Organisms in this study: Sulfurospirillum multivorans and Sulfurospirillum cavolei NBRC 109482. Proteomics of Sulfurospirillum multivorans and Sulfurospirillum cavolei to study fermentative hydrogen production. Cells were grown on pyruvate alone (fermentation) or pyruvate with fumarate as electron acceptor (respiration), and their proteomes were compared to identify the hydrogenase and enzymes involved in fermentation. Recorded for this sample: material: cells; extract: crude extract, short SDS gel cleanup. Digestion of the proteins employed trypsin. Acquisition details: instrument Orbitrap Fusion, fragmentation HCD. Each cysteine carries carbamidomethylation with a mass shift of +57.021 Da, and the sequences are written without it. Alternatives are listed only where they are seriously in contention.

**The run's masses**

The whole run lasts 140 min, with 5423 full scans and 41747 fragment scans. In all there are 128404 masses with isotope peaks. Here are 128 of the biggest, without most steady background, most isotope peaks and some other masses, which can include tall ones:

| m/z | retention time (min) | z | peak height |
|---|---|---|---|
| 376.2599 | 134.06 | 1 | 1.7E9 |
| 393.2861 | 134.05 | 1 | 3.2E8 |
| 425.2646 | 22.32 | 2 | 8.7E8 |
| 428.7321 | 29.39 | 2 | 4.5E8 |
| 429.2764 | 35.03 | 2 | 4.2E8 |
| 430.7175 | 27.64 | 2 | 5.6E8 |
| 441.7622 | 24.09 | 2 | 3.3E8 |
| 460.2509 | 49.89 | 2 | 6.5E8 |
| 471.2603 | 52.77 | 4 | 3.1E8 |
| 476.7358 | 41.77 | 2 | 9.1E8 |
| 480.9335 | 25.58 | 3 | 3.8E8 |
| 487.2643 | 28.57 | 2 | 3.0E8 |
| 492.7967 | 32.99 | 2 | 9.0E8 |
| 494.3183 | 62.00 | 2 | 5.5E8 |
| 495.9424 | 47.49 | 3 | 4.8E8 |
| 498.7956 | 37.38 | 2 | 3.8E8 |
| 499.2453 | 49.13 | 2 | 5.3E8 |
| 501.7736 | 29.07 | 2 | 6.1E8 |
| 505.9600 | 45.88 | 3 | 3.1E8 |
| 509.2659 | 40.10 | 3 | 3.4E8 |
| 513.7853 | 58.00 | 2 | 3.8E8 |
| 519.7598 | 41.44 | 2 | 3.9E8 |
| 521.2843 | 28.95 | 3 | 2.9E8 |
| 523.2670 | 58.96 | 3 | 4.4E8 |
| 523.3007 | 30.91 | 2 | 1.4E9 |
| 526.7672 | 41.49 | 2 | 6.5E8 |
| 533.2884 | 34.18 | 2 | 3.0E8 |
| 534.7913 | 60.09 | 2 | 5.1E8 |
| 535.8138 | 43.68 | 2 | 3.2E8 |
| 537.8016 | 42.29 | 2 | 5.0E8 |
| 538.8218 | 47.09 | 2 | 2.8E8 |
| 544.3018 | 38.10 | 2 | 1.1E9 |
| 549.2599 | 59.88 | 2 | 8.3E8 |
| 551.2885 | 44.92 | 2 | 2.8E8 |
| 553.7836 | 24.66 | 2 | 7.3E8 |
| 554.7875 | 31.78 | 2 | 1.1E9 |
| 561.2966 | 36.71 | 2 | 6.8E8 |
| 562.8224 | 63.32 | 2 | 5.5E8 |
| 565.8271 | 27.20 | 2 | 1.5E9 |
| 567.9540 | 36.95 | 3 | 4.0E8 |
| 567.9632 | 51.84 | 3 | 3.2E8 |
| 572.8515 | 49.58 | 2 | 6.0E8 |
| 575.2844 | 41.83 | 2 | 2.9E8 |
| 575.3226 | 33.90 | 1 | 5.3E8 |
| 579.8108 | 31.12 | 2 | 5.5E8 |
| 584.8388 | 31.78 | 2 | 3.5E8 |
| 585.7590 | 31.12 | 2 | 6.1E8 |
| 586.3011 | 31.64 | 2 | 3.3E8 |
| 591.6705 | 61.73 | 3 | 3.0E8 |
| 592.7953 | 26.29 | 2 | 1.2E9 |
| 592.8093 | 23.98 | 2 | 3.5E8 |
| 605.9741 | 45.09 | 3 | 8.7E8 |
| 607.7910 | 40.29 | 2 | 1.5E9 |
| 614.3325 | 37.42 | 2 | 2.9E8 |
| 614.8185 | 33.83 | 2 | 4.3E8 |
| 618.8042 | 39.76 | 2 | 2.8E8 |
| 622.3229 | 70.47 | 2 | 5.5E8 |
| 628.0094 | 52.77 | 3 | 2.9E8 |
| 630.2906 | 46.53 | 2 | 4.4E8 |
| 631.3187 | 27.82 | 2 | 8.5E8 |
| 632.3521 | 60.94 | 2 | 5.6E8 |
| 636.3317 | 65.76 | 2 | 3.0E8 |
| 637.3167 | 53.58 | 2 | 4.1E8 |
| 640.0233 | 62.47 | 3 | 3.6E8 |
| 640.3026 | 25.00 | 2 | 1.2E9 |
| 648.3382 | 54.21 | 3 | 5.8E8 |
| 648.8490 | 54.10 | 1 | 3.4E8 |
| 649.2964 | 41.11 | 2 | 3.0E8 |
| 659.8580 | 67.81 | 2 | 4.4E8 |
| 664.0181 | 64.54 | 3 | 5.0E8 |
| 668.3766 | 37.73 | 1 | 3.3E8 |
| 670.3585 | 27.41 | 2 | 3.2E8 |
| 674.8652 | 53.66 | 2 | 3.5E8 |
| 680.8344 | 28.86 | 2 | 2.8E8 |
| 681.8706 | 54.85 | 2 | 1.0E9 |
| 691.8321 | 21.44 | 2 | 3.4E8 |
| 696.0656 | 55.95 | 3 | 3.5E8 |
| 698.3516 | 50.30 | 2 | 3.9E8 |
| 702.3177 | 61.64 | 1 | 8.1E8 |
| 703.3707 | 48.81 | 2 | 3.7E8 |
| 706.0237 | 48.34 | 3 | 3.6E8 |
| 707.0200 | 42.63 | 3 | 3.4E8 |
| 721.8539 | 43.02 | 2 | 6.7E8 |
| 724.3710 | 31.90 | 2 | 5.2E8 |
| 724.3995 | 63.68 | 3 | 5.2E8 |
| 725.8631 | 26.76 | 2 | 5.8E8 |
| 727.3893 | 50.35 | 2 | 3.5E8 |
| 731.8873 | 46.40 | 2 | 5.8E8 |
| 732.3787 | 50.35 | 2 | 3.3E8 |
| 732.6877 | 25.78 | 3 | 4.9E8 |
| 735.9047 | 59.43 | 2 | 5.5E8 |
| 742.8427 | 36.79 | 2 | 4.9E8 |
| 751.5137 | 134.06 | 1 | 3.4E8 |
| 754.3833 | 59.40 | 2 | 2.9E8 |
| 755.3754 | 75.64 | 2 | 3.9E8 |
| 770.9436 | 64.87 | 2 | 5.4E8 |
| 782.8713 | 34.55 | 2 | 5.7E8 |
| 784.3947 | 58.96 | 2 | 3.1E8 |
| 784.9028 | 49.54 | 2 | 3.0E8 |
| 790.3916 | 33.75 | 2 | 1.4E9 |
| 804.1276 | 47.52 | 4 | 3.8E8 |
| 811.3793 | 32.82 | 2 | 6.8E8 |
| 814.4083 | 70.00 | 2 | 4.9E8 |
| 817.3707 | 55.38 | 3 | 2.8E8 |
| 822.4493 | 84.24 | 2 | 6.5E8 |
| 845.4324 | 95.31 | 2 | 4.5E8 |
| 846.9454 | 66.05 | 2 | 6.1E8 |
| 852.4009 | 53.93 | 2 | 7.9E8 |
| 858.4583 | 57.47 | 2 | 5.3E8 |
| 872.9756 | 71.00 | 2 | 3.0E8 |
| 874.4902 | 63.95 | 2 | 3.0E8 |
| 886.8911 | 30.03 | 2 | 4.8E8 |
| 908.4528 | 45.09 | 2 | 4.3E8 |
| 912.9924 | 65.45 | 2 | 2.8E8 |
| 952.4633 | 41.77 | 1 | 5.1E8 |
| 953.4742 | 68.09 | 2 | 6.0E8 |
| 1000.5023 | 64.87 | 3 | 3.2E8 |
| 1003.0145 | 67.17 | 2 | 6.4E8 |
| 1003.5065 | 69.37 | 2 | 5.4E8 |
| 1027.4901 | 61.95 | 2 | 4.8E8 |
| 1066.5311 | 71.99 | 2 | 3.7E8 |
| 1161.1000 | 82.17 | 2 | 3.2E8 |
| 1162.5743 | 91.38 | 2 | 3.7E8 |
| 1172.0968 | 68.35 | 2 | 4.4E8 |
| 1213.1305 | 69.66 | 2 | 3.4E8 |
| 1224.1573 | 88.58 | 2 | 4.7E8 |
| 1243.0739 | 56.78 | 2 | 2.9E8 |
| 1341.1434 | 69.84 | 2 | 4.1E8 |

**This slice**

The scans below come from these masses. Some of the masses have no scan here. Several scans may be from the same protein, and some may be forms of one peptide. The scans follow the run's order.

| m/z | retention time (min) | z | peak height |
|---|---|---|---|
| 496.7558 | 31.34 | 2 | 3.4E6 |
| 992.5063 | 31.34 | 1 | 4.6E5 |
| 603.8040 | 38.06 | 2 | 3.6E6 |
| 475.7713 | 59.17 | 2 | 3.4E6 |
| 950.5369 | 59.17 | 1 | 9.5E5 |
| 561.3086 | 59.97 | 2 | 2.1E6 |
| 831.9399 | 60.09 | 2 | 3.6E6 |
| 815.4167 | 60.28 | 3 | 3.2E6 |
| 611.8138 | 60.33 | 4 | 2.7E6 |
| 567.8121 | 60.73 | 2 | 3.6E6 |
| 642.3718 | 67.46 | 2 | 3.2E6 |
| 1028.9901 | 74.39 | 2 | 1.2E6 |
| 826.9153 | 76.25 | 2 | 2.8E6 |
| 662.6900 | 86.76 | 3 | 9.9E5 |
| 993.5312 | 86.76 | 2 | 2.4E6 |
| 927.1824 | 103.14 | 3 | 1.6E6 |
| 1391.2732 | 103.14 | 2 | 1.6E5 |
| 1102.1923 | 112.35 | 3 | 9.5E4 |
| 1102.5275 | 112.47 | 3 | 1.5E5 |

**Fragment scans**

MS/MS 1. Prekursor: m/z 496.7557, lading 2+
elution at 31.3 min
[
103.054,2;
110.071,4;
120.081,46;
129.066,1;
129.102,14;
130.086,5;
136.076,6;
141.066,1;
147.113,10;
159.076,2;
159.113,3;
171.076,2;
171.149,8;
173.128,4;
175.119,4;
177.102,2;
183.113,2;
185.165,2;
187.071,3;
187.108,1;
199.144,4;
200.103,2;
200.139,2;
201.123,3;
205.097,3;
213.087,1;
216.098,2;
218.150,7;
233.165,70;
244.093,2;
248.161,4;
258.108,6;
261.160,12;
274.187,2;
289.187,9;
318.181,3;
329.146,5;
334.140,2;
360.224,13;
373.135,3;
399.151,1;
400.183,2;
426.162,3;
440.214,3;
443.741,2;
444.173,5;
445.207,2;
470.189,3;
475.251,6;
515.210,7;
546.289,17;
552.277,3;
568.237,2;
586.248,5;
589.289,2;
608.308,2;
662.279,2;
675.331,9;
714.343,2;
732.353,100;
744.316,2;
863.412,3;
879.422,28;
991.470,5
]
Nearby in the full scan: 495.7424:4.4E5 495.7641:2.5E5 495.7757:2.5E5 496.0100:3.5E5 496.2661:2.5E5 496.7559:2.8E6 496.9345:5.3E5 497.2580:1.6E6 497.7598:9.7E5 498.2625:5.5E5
Likeliest peptide: LFGEADAAAK (confident)
Peak assignments:
120.081: imm F
129.102: y1-H2O
130.086: y1-NH3
147.113: y1
159.076: int(GE-CO)
177.102: int(FG-CO)
187.071: int(GE)
200.139: y2-H2O
201.123: y2-NH3
205.097: int(FG)
218.150: y2
233.165: a2
258.108: int(GEA)
261.160: b2
289.187: y3
318.181: b3
329.146: int(ADAA)
334.140: int(FGE)
360.224: y4
373.135: int(GEAD)
440.214: y9^2
475.251: y5
546.289: y6
675.331: y7
714.343: y8-H2O
732.353: y8
879.422: y9

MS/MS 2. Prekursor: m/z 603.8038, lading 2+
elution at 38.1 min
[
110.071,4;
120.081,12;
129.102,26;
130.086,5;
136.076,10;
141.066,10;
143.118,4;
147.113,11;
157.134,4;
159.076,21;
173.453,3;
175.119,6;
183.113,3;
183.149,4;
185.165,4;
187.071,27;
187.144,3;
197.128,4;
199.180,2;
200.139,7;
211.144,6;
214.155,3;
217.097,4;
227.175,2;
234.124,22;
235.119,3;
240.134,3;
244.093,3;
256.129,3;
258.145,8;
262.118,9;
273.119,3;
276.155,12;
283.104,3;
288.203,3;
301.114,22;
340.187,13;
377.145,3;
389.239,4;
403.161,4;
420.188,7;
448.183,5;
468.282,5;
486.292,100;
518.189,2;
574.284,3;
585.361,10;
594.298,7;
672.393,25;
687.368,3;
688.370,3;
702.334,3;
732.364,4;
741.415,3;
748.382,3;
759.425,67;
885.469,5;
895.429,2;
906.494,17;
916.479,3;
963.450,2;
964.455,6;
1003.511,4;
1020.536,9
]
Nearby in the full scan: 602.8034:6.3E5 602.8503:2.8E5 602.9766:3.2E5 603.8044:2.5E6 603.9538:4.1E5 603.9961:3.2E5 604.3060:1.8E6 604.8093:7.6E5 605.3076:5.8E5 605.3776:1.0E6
Likeliest peptide: GENFSSVPLEK (confident)
Peak assignments:
120.081: imm F
129.102: y1-H2O
130.086: y1-NH3
147.113: y1
159.076: a2
183.149: int(PL-CO)
187.071: b2
197.128: int(VP)
211.144: int(PL)
234.124: int(NF-CO)
244.093: int(EN)
258.145: y2-H2O
262.118: int(NF)
273.119: a3
276.155: y2
283.104: b3-H2O
301.114: b3
340.187: int(PLE)
389.239: y3
420.188: a4
448.183: b4
468.282: y4-H2O
486.292: y4
518.189: b5-NH3
585.361: y5
672.393: y6
741.415: y7-H2O
759.425: y7
906.494: y8
1003.511: y9-NH3
1020.536: y9

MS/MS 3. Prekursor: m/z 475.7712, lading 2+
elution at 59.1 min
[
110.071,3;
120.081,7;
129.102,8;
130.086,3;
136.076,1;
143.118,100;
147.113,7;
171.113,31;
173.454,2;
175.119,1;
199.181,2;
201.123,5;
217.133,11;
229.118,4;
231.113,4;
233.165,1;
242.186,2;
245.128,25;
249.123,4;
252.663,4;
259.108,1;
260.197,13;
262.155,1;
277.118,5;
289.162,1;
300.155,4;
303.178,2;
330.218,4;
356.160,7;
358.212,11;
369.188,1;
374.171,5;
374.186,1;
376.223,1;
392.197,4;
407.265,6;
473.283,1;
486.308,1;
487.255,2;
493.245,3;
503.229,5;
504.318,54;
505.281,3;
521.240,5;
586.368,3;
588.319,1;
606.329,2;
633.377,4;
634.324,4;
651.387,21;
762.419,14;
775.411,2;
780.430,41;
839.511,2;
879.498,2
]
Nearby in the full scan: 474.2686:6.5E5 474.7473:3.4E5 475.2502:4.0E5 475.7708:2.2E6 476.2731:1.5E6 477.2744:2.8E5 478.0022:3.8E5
Likeliest peptide: AVEFPFIK (confident)
Peak assignments:
120.081: imm F
129.102: y1-H2O
130.086: y1-NH3
143.118: a2
147.113: y1
171.113: b2
201.123: int(VE-CO)
217.133: int(FP-CO)
229.118: int(VE)
242.186: y2-H2O
245.128: int(FP)
249.123: int(EF-CO)
252.663: y4^2
259.108: int(EF-H2O)
260.197: y2
277.118: int(EF)
300.155: b3
356.160: int(EFP-H2O)
358.212: int(PFI)
374.171: int(EFP)
392.197: int(FPF)
407.265: y3
486.308: y4-H2O
504.318: y4
505.281: int(FPFI)
521.240: int(EFPF)
651.387: y5
762.419: y6-H2O
780.430: y6
879.498: y7

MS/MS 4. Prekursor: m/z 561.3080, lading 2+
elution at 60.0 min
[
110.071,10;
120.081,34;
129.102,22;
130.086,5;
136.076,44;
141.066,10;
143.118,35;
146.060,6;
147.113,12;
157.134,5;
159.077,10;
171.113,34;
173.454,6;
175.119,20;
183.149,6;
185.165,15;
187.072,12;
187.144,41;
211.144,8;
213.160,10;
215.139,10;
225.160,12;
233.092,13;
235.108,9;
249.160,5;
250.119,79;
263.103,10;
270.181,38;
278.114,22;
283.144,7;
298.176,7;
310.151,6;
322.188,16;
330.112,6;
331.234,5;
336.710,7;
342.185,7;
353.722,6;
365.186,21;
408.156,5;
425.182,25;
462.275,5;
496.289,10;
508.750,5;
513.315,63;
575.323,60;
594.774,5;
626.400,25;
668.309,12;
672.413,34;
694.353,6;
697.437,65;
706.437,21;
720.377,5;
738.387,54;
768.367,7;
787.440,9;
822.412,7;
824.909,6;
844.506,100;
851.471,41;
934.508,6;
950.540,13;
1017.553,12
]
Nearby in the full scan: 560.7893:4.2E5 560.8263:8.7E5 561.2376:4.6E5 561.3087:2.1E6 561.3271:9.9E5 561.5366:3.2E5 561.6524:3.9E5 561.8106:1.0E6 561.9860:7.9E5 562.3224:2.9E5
Likeliest peptide: NYFALPQLR (confident)
Peak assignments:
120.081: imm F
136.076: imm Y
175.119: y1
250.119: a2
278.114: b2
408.156: b3-NH3
425.182: b3
496.289: y4-NH3
513.315: y4
626.400: y5
697.437: y6
844.506: y7
Further peaks fit a co-eluting peptide: ADFDPLMIAK, charge 2, m/z 560.79; its peaks: y1 147.113, b2 187.072, y3 331.234, y4 462.275, y6 672.413, y7 787.440, y8 934.508

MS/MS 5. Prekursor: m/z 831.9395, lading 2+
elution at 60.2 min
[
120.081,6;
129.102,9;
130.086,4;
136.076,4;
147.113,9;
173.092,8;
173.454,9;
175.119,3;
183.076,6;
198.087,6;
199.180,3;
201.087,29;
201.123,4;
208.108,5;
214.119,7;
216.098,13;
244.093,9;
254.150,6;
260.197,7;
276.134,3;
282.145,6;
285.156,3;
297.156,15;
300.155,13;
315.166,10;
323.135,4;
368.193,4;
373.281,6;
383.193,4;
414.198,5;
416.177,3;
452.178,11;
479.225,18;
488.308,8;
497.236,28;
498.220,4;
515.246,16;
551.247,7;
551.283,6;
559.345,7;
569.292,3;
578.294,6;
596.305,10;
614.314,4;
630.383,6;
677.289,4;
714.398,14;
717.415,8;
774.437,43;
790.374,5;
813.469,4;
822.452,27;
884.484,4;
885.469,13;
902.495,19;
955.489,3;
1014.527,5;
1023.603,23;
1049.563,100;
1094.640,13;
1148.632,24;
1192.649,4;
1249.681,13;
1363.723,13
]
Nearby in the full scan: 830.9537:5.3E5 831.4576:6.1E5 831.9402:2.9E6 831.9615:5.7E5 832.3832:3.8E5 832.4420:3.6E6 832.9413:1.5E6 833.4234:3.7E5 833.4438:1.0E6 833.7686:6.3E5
Likeliest peptide: EAVNTVFQGSAADLIK (confident)
Peak assignments:
120.081: imm F
129.102: y1-H2O
130.086: y1-NH3
147.113: y1
173.092: a2
183.076: b2-H2O
198.087: int(NT-H2O)
201.087: b2
201.123: int(TV)
214.119: int(VN)
216.098: int(NT)
260.197: y2
276.134: int(FQ)
282.145: b3-H2O
285.156: int(AVN)
297.156: int(VNT-H2O)
300.155: b3
315.166: int(VNT)
373.281: y3
414.198: b4
488.308: y4
497.236: b5-H2O
498.220: b5-NH3
515.246: b5
559.345: y5
596.305: b6-H2O
614.314: b6
630.383: y6
717.415: y7
774.437: y8
884.484: y9-H2O
885.469: y9-NH3
902.495: y9
1049.563: y10
1148.632: y11
1249.681: y12
1363.723: y13
Further peaks fit a co-eluting peptide: QPNEVAPIVPPLMTR, charge 2, m/z 831.46; its peaks: y1 175.119, y6 714.398, y7 813.469, y9 1023.603, y10 1094.640

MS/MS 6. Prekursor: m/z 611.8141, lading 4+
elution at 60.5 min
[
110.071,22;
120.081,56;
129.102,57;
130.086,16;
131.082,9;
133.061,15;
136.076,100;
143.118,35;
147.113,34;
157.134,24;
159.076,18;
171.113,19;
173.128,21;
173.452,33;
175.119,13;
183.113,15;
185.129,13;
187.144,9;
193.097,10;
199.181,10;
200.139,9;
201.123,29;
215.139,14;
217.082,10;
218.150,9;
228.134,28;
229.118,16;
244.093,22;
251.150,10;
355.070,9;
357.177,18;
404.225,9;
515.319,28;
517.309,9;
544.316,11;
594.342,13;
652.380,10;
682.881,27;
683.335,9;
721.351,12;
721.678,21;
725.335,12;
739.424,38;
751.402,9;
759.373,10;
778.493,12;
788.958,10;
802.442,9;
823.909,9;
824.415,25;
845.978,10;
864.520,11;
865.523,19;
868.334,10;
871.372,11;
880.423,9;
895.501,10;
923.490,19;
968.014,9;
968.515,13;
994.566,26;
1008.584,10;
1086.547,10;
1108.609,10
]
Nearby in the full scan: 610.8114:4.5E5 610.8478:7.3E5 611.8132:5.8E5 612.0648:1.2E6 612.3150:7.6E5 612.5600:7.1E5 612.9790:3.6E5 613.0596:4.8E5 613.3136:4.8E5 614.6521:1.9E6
Likeliest peptide: TGYSTDENVLNELLDKHPSIAK (confident)
Peak assignments:
110.071: imm H
129.102: y1-H2O
130.086: y1-NH3
131.082: a2
136.076: imm Y
147.113: y1
159.076: b2
200.139: y2-H2O
201.123: y2-NH3
218.150: y2
357.177: int(LNE)
515.319: y5
652.380: y6
682.881: y12^2
739.424: y13^2
788.958: y14^2
845.978: y15^2
868.334: b8
895.501: y8
968.014: y17^2
968.515: y17^2 M+1
1008.584: y9

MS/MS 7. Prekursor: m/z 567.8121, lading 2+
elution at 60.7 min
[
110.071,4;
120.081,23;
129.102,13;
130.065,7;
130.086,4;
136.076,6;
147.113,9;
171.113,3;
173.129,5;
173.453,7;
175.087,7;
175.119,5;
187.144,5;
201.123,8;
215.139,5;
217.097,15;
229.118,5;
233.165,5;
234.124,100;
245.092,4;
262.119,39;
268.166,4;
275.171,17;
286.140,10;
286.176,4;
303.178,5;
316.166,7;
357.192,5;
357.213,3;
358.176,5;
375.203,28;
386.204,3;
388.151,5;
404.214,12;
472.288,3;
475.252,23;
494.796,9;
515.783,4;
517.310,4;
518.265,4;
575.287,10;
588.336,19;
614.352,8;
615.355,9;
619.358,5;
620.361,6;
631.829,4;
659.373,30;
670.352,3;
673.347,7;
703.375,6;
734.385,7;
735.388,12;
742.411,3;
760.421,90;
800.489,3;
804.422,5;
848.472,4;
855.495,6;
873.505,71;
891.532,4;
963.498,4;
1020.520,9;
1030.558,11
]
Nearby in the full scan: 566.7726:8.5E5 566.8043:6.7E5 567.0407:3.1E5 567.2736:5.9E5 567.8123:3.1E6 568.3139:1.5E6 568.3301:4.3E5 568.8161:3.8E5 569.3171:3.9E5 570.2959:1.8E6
Likeliest peptide: NFLTAIAEGAK (confident)
Peak assignments:
120.081: imm F
129.102: y1-H2O
130.086: y1-NH3
147.113: y1
187.144: int(LT-CO)
201.123: y2-NH3
215.139: int(LT)
234.124: a2
245.092: b2-NH3
262.119: b2
268.166: int(LTA-H2O)
275.171: y3
286.176: int(LTA)
357.192: b3-H2O
357.213: int(TAIA)
358.176: b3-NH3
375.203: b3
386.204: y4-H2O
404.214: y4
475.252: y5
588.336: y6
659.373: y7
742.411: y8-H2O
760.421: y8
855.495: y9-H2O
873.505: y9

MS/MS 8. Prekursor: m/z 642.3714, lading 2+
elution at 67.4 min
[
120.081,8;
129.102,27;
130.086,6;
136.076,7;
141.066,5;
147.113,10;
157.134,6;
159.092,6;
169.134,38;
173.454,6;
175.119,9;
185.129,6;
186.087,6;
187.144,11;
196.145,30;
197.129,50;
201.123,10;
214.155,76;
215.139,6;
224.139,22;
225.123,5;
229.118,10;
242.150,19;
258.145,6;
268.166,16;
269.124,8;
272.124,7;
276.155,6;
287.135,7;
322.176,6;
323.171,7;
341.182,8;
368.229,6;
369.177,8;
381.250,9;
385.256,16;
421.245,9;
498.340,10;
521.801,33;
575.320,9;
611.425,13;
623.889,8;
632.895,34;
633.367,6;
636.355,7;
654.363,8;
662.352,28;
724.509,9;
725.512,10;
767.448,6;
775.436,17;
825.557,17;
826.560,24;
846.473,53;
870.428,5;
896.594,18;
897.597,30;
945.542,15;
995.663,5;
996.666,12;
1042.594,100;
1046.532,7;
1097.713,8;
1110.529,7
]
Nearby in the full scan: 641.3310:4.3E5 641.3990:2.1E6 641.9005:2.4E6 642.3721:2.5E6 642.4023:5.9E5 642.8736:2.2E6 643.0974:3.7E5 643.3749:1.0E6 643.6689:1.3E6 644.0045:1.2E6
Likeliest peptide: QLPVAISWIEK (confident)
Peak assignments:
129.102: y1-H2O
130.086: y1-NH3
147.113: y1
157.134: int(AI-CO)
159.092: imm W
169.134: int(PV-CO)
185.129: int(AI)
197.129: int(PV)
201.123: int(IS)
214.155: a2
224.139: b2-H2O
225.123: b2-NH3
242.150: b2
258.145: y2-H2O
268.166: int(PVA)
276.155: y2
322.176: b3-NH3
381.250: int(LPVA)
421.245: b4-NH3
521.801: y9^2
575.320: y4
633.367: precursor-H2O^2
654.363: int(PVAISW)
662.352: y5
775.436: y6
846.473: y7
945.542: y8
1042.594: y9
Further peaks fit a co-eluting peptide: QGTVATLLLPLR, charge 2, m/z 641.40; its peaks: y1 175.119, b2 186.087, b3 287.135, y3 385.256, y4 498.340, y5 611.425, y6 724.509, y7 825.557, y8 896.594, y9 995.663

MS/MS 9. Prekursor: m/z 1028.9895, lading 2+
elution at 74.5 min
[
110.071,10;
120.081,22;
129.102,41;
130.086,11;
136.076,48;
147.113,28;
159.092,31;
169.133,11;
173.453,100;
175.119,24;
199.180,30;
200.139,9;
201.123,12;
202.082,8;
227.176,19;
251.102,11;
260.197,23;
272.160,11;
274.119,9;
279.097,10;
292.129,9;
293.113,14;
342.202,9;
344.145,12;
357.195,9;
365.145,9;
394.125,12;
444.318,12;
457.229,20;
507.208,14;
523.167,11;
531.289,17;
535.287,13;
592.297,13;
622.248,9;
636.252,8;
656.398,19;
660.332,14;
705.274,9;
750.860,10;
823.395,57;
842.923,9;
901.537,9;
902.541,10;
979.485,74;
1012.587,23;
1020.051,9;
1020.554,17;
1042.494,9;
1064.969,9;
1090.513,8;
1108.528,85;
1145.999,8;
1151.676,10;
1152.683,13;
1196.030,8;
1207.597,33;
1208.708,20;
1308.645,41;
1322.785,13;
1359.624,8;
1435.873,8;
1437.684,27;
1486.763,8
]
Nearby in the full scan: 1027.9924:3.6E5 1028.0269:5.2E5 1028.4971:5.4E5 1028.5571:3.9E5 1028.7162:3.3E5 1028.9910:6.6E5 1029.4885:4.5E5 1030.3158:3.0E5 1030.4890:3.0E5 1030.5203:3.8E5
Likeliest peptide: LLDDYETVEGVYENLER (confident)
Peak assignments:
136.076: imm Y
175.119: y1
199.180: a2
201.123: int(TV)
227.176: b2
251.102: int(DY-CO)
279.097: int(DY)
293.113: int(YE)
342.202: b3
344.145: int(LDD)
394.125: int(DDY)
457.229: b4
507.208: int(LDDY)
523.167: int(DDYE)
531.289: y4
660.332: y5
823.395: y6
979.485: y8
1090.513: y9-H2O
1108.528: y9
1207.597: y10
1308.645: y11
1437.684: y12

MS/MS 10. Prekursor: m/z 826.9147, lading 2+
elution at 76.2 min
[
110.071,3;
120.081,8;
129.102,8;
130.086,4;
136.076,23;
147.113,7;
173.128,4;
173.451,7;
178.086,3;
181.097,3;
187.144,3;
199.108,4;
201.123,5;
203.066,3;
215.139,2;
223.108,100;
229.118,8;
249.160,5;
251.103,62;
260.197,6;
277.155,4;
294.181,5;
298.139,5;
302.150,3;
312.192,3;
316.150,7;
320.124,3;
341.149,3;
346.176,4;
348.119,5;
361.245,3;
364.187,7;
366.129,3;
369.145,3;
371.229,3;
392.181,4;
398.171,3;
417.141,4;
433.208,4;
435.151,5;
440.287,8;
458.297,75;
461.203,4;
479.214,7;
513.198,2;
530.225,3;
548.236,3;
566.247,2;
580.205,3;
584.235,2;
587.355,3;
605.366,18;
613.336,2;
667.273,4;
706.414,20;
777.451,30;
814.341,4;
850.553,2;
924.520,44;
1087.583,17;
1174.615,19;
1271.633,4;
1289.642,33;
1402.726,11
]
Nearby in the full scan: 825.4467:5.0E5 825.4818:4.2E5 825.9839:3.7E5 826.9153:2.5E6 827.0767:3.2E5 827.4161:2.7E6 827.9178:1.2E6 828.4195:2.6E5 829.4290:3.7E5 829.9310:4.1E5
Likeliest peptide: SYIDSYFATFPTIK (confident)
Peak assignments:
120.081: imm F
129.102: y1-H2O
130.086: y1-NH3
136.076: imm Y
147.113: y1
181.097: int(PT-H2O)
187.144: int(TI-CO)
199.108: int(PT)
201.123: int(ID-CO)
203.066: int(DS)
215.139: int(TI)
223.108: a2
229.118: int(ID)
249.160: int(YI-CO)
251.103: b2
260.197: y2
277.155: int(YI)
294.181: int(PTI-H2O)
298.139: int(IDS-H2O)
312.192: int(PTI)
316.150: int(IDS)
346.176: b3-H2O
348.119: int(DSY-H2O)
361.245: y3
364.187: b3
366.129: int(DSY)
392.181: int(YID)
398.171: int(SYF)
440.287: y4-H2O
458.297: y4
461.203: b4-H2O
479.214: b4
513.198: int(DSYF)
548.236: b5-H2O
566.247: b5
587.355: y5-H2O
605.366: y5
706.414: y6
777.451: y7
924.520: y8
1087.583: y9
1174.615: y10
1271.633: y11-H2O
1289.642: y11
1402.726: y12

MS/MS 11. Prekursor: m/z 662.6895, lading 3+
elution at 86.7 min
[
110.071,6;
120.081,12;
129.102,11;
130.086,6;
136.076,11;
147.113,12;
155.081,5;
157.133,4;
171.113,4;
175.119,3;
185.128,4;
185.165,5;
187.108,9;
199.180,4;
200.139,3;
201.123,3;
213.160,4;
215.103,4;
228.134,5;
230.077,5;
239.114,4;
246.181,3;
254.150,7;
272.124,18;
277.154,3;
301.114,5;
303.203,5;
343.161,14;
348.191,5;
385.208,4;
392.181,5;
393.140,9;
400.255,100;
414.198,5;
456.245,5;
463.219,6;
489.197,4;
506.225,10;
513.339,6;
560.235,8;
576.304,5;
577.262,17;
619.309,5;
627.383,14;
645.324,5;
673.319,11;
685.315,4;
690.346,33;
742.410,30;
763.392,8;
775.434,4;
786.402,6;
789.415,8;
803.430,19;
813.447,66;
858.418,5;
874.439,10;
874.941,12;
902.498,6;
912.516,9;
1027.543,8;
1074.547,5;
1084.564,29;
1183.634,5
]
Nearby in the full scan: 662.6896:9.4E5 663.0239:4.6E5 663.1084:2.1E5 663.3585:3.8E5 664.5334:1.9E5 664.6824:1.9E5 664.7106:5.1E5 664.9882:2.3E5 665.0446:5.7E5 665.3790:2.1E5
Likeliest peptide: INDYLALVGDVADNIPGVK (confident)
Peak assignments:
129.102: y1-H2O
130.086: y1-NH3
136.076: imm Y
147.113: y1
155.081: int(PG)
157.133: int(LA-CO)
171.113: int(VA)
185.128: int(LA)
185.165: int(LV-CO)
187.108: int(DV-CO)
200.139: a2
213.160: int(LV)
215.103: int(DV)
228.134: b2
230.077: int(ND)
246.181: y2
254.150: int(PGV)
272.124: int(VGD)
277.154: int(YL)
301.114: int(ADN)
303.203: y3
343.161: b3
348.191: int(YLA)
385.208: int(LVGD)
392.181: int(DYL)
393.140: int(NDY)
400.255: y4
414.198: int(ADNI)
463.219: int(DYLA)
489.197: b4-NH3
506.225: b4
513.339: y5
619.309: b5
627.383: y6
673.319: b6-NH3
690.346: b6
742.410: y7
775.434: a7
786.402: b7-NH3
803.430: b7
813.447: y8
902.498: b8
912.516: y9
1027.543: y10
1074.547: b10
1084.564: y11
1183.634: y12

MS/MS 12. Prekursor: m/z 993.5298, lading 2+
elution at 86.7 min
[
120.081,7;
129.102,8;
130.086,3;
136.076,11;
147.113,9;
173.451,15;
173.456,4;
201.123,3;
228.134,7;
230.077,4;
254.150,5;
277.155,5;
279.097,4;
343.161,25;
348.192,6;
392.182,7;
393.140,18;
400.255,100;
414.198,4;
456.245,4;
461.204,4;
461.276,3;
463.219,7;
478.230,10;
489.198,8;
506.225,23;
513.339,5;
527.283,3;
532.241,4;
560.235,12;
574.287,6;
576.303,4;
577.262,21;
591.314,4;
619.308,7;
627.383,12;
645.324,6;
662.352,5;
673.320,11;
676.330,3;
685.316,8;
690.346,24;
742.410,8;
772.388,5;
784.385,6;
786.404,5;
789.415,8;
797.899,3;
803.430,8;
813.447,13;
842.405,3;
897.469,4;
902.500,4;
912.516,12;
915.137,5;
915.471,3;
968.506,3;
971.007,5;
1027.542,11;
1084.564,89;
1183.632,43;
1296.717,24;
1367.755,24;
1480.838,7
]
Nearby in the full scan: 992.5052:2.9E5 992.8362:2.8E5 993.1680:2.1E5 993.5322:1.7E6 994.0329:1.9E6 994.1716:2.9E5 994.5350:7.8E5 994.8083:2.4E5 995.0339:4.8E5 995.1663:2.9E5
The same neutral mass as scan 11, in a different charge state and at about the same time. Shared peaks include that scan's y5, y6, y7, y8, y9, y10, y11 and y12.
Likeliest peptide: INDYLALVGDVADNIPGVK (confident)
Peak assignments:
129.102: y1-H2O
130.086: y1-NH3
136.076: imm Y
147.113: y1
228.134: b2
230.077: int(ND)
254.150: int(PGV)
277.155: int(YL)
279.097: int(DY)
343.161: b3
348.192: int(YLA)
392.182: int(DYL)
393.140: int(NDY)
400.255: y4
414.198: int(ADNI)
461.276: int(YLAL)
463.219: int(DYLA)
478.230: a4
489.198: b4-NH3
506.225: b4
513.339: y5
591.314: a5
619.308: b5
627.383: y6
662.352: a6
673.320: b6-NH3
690.346: b6
742.410: y7
786.404: b7-NH3
803.430: b7
813.447: y8
902.500: b8
912.516: y9
1027.542: y10
1084.564: y11
1183.632: y12
1296.717: y13
1367.755: y14
1480.838: y15

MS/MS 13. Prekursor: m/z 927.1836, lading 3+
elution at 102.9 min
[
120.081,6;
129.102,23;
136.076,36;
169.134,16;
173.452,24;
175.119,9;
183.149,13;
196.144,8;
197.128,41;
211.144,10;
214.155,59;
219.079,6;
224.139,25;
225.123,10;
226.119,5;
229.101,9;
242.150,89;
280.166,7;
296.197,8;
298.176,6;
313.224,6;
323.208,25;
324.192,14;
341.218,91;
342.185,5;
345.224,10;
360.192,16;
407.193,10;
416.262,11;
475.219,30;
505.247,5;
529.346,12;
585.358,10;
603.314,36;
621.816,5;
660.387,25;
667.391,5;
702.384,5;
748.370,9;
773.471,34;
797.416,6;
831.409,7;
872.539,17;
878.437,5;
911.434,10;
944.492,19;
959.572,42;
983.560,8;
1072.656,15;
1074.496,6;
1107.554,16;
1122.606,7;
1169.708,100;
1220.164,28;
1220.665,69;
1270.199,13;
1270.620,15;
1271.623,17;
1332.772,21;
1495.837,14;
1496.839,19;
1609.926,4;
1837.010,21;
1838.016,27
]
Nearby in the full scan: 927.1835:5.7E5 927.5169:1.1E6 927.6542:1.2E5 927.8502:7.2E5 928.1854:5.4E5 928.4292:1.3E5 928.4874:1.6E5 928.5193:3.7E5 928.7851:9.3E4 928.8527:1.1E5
Likeliest peptide: QLVPVYDKPMIYYPLSVLMLAGIR (confident)
Peak assignments:
136.076: imm Y
169.134: int(VP-CO)
175.119: y1
183.149: int(PL-CO)
197.128: int(VP)
211.144: int(PL)
214.155: a2
224.139: b2-H2O
225.123: b2-NH3
229.101: int(PM)
242.150: b2
280.166: int(PLS-H2O)
296.197: int(VPV)
298.176: int(PLS)
313.224: a3
323.208: b3-H2O
324.192: b3-NH3
341.218: b3
342.185: int(PMI)
345.224: y3
360.192: int(PVY)
407.193: int(YDK)
416.262: y4
475.219: int(PVYD)
505.247: int(PMIY)
529.346: y5
585.358: y11^2
603.314: int(PVYDK)
660.387: y6
773.471: y7
797.416: b7-H2O
872.539: y8
959.572: y9
1072.656: y10
1169.708: y11
1220.164: y21^2
1220.665: y21^2 M+1
1332.772: y12
1495.837: y13
1496.839: y13 M+1
1837.010: y16
1838.016: y16 M+1

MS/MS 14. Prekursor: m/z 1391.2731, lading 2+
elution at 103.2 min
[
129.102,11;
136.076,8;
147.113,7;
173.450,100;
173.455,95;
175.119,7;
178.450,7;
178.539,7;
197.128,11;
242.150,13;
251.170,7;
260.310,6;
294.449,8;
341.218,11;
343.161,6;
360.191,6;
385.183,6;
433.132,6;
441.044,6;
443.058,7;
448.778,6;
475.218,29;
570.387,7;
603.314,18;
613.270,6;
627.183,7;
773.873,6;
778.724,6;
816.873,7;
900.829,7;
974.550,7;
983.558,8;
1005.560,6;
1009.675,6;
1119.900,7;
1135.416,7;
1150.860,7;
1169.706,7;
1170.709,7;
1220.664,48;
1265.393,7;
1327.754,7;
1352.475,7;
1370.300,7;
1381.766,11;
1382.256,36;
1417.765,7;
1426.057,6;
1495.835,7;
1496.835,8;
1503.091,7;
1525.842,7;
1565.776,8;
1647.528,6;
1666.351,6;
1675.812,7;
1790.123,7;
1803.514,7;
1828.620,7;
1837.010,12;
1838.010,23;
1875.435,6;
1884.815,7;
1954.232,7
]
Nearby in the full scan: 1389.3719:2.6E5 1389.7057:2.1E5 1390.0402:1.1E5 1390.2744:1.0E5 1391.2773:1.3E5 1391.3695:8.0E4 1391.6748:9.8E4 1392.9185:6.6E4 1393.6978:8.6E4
Likeliest peptide: QLVPVYDKPMIYYPLSVLMLAGIR selected as M+2 (possible)
Peak assignments:
136.076: imm Y
175.119: y1
242.150: b2
341.218: b3
974.550: y17-NH3^2
1169.706: y11
1170.709: y11 M+1
1495.835: y13
1496.835: y13 M+1
1837.010: y16
1838.010: y16 M+1

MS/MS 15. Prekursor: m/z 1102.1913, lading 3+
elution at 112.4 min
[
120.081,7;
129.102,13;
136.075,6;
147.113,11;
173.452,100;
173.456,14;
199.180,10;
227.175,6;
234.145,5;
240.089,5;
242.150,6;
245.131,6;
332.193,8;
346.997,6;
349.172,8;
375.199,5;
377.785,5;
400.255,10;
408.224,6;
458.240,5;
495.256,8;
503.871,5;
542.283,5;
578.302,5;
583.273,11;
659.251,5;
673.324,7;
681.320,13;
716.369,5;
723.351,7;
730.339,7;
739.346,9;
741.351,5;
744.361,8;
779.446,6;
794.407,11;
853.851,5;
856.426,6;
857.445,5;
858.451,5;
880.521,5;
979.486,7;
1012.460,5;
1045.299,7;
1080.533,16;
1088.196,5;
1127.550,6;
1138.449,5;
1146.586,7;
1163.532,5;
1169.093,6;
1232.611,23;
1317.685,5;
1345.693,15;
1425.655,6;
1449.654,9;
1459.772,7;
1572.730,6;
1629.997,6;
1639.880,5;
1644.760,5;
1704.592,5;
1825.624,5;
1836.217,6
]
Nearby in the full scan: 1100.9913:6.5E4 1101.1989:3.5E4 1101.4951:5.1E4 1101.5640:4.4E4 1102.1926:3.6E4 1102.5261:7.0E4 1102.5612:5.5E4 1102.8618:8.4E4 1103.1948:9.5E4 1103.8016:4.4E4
Likeliest peptide: MLFNTIEGIEDDAIVAFDTETNALDAYNAK (probable)
Peak assignments:
120.081: imm F
129.102: y1-H2O
136.075: imm Y
147.113: y1
245.131: b2
332.193: y3
495.256: y4
681.320: y6
794.407: y7
979.486: y9
1080.533: y10
1425.655: y13
1449.654: b13
1572.730: y14
Further peaks fit a co-eluting peptide: IIGDETDMYAQAYFAYDSK, charge 2, m/z 1100.99; its peaks: b2 227.175, y2 234.145, y3 349.172, y5 583.273, y6 730.339, y10 1163.532

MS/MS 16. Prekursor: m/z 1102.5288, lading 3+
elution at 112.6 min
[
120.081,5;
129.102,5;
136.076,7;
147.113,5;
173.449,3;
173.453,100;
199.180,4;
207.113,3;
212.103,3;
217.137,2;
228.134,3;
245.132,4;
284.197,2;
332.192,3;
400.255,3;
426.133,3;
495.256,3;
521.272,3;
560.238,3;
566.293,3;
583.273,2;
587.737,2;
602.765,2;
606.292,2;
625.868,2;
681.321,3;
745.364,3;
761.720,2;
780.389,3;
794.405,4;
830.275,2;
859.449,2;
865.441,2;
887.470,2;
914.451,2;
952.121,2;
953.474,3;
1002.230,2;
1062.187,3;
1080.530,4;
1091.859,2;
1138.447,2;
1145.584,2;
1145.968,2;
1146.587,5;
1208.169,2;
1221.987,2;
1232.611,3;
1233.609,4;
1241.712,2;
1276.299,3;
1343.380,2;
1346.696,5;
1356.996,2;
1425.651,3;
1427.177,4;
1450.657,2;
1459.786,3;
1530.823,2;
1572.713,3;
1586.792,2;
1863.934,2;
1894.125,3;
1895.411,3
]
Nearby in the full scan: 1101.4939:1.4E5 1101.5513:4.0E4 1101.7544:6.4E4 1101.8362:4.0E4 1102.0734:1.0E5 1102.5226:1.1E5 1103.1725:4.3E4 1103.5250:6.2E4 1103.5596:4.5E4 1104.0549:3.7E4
Likeliest peptide: MLFNTIEGIEDDAIVAFDTETNALDAYNAK selected as M+1 (probable)
Peak assignments:
120.081: imm F
129.102: y1-H2O
136.076: imm Y
147.113: y1
217.137: a2
245.132: b2
332.192: y3
495.256: y4
566.293: y5
681.321: y6
794.405: y7
865.441: y8
1080.530: y10
1425.651: y13
1572.713: y14

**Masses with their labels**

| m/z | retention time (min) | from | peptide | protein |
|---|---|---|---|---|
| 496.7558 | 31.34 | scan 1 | LFGEADAAAK | polA |
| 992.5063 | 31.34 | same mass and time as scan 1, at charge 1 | LFGEADAAAK | polA |
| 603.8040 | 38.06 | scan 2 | GENFSSVPLEK | polA |
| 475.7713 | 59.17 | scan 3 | AVEFPFIK | polA |
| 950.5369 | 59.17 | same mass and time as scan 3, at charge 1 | AVEFPFIK | polA |
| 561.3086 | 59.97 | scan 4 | NYFALPQLR | polA |
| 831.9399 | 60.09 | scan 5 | EAVNTVFQGSAADLIK | polA |
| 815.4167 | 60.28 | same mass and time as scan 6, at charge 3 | TGYSTDENVLNELLDKHPSIAK | polA |
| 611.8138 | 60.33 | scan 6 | TGYSTDENVLNELLDKHPSIAK | polA |
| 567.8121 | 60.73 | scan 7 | NFLTAIAEGAK | polA |
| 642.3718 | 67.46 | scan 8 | QLPVAISWIEK | polA |
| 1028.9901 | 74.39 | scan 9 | LLDDYETVEGVYENLER | polA |
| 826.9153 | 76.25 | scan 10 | SYIDSYFATFPTIK | polA |
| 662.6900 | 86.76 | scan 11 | INDYLALVGDVADNIPGVK | polA |
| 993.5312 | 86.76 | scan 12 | INDYLALVGDVADNIPGVK | polA |
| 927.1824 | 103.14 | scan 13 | QLVPVYDKPMIYYPLSVLMLAGIR | rfbA2 |
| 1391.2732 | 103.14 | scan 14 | QLVPVYDKPMIYYPLSVLMLAGIR selected as M+2 (uncertain) | rfbA2, if the peptide is right |
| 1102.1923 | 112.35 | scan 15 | MLFNTIEGIEDDAIVAFDTETNALDAYNAK | polA |
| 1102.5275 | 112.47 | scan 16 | MLFNTIEGIEDDAIVAFDTETNALDAYNAK selected as M+1 | polA |

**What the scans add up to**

- Scans 1, 2, 3, 4, 5, 6, 7, 8, 9, 10, 11, 12, 15 and 16: 12 peptides of DNA polymerase I (polA, A0AA86ALH8). These scans cover residues 16-24, 86-96, 172-190, 200-216, 309-338, 448-458, 491-498, 567-588, 704-713, 746-770 and 801-816 of its 885 residues.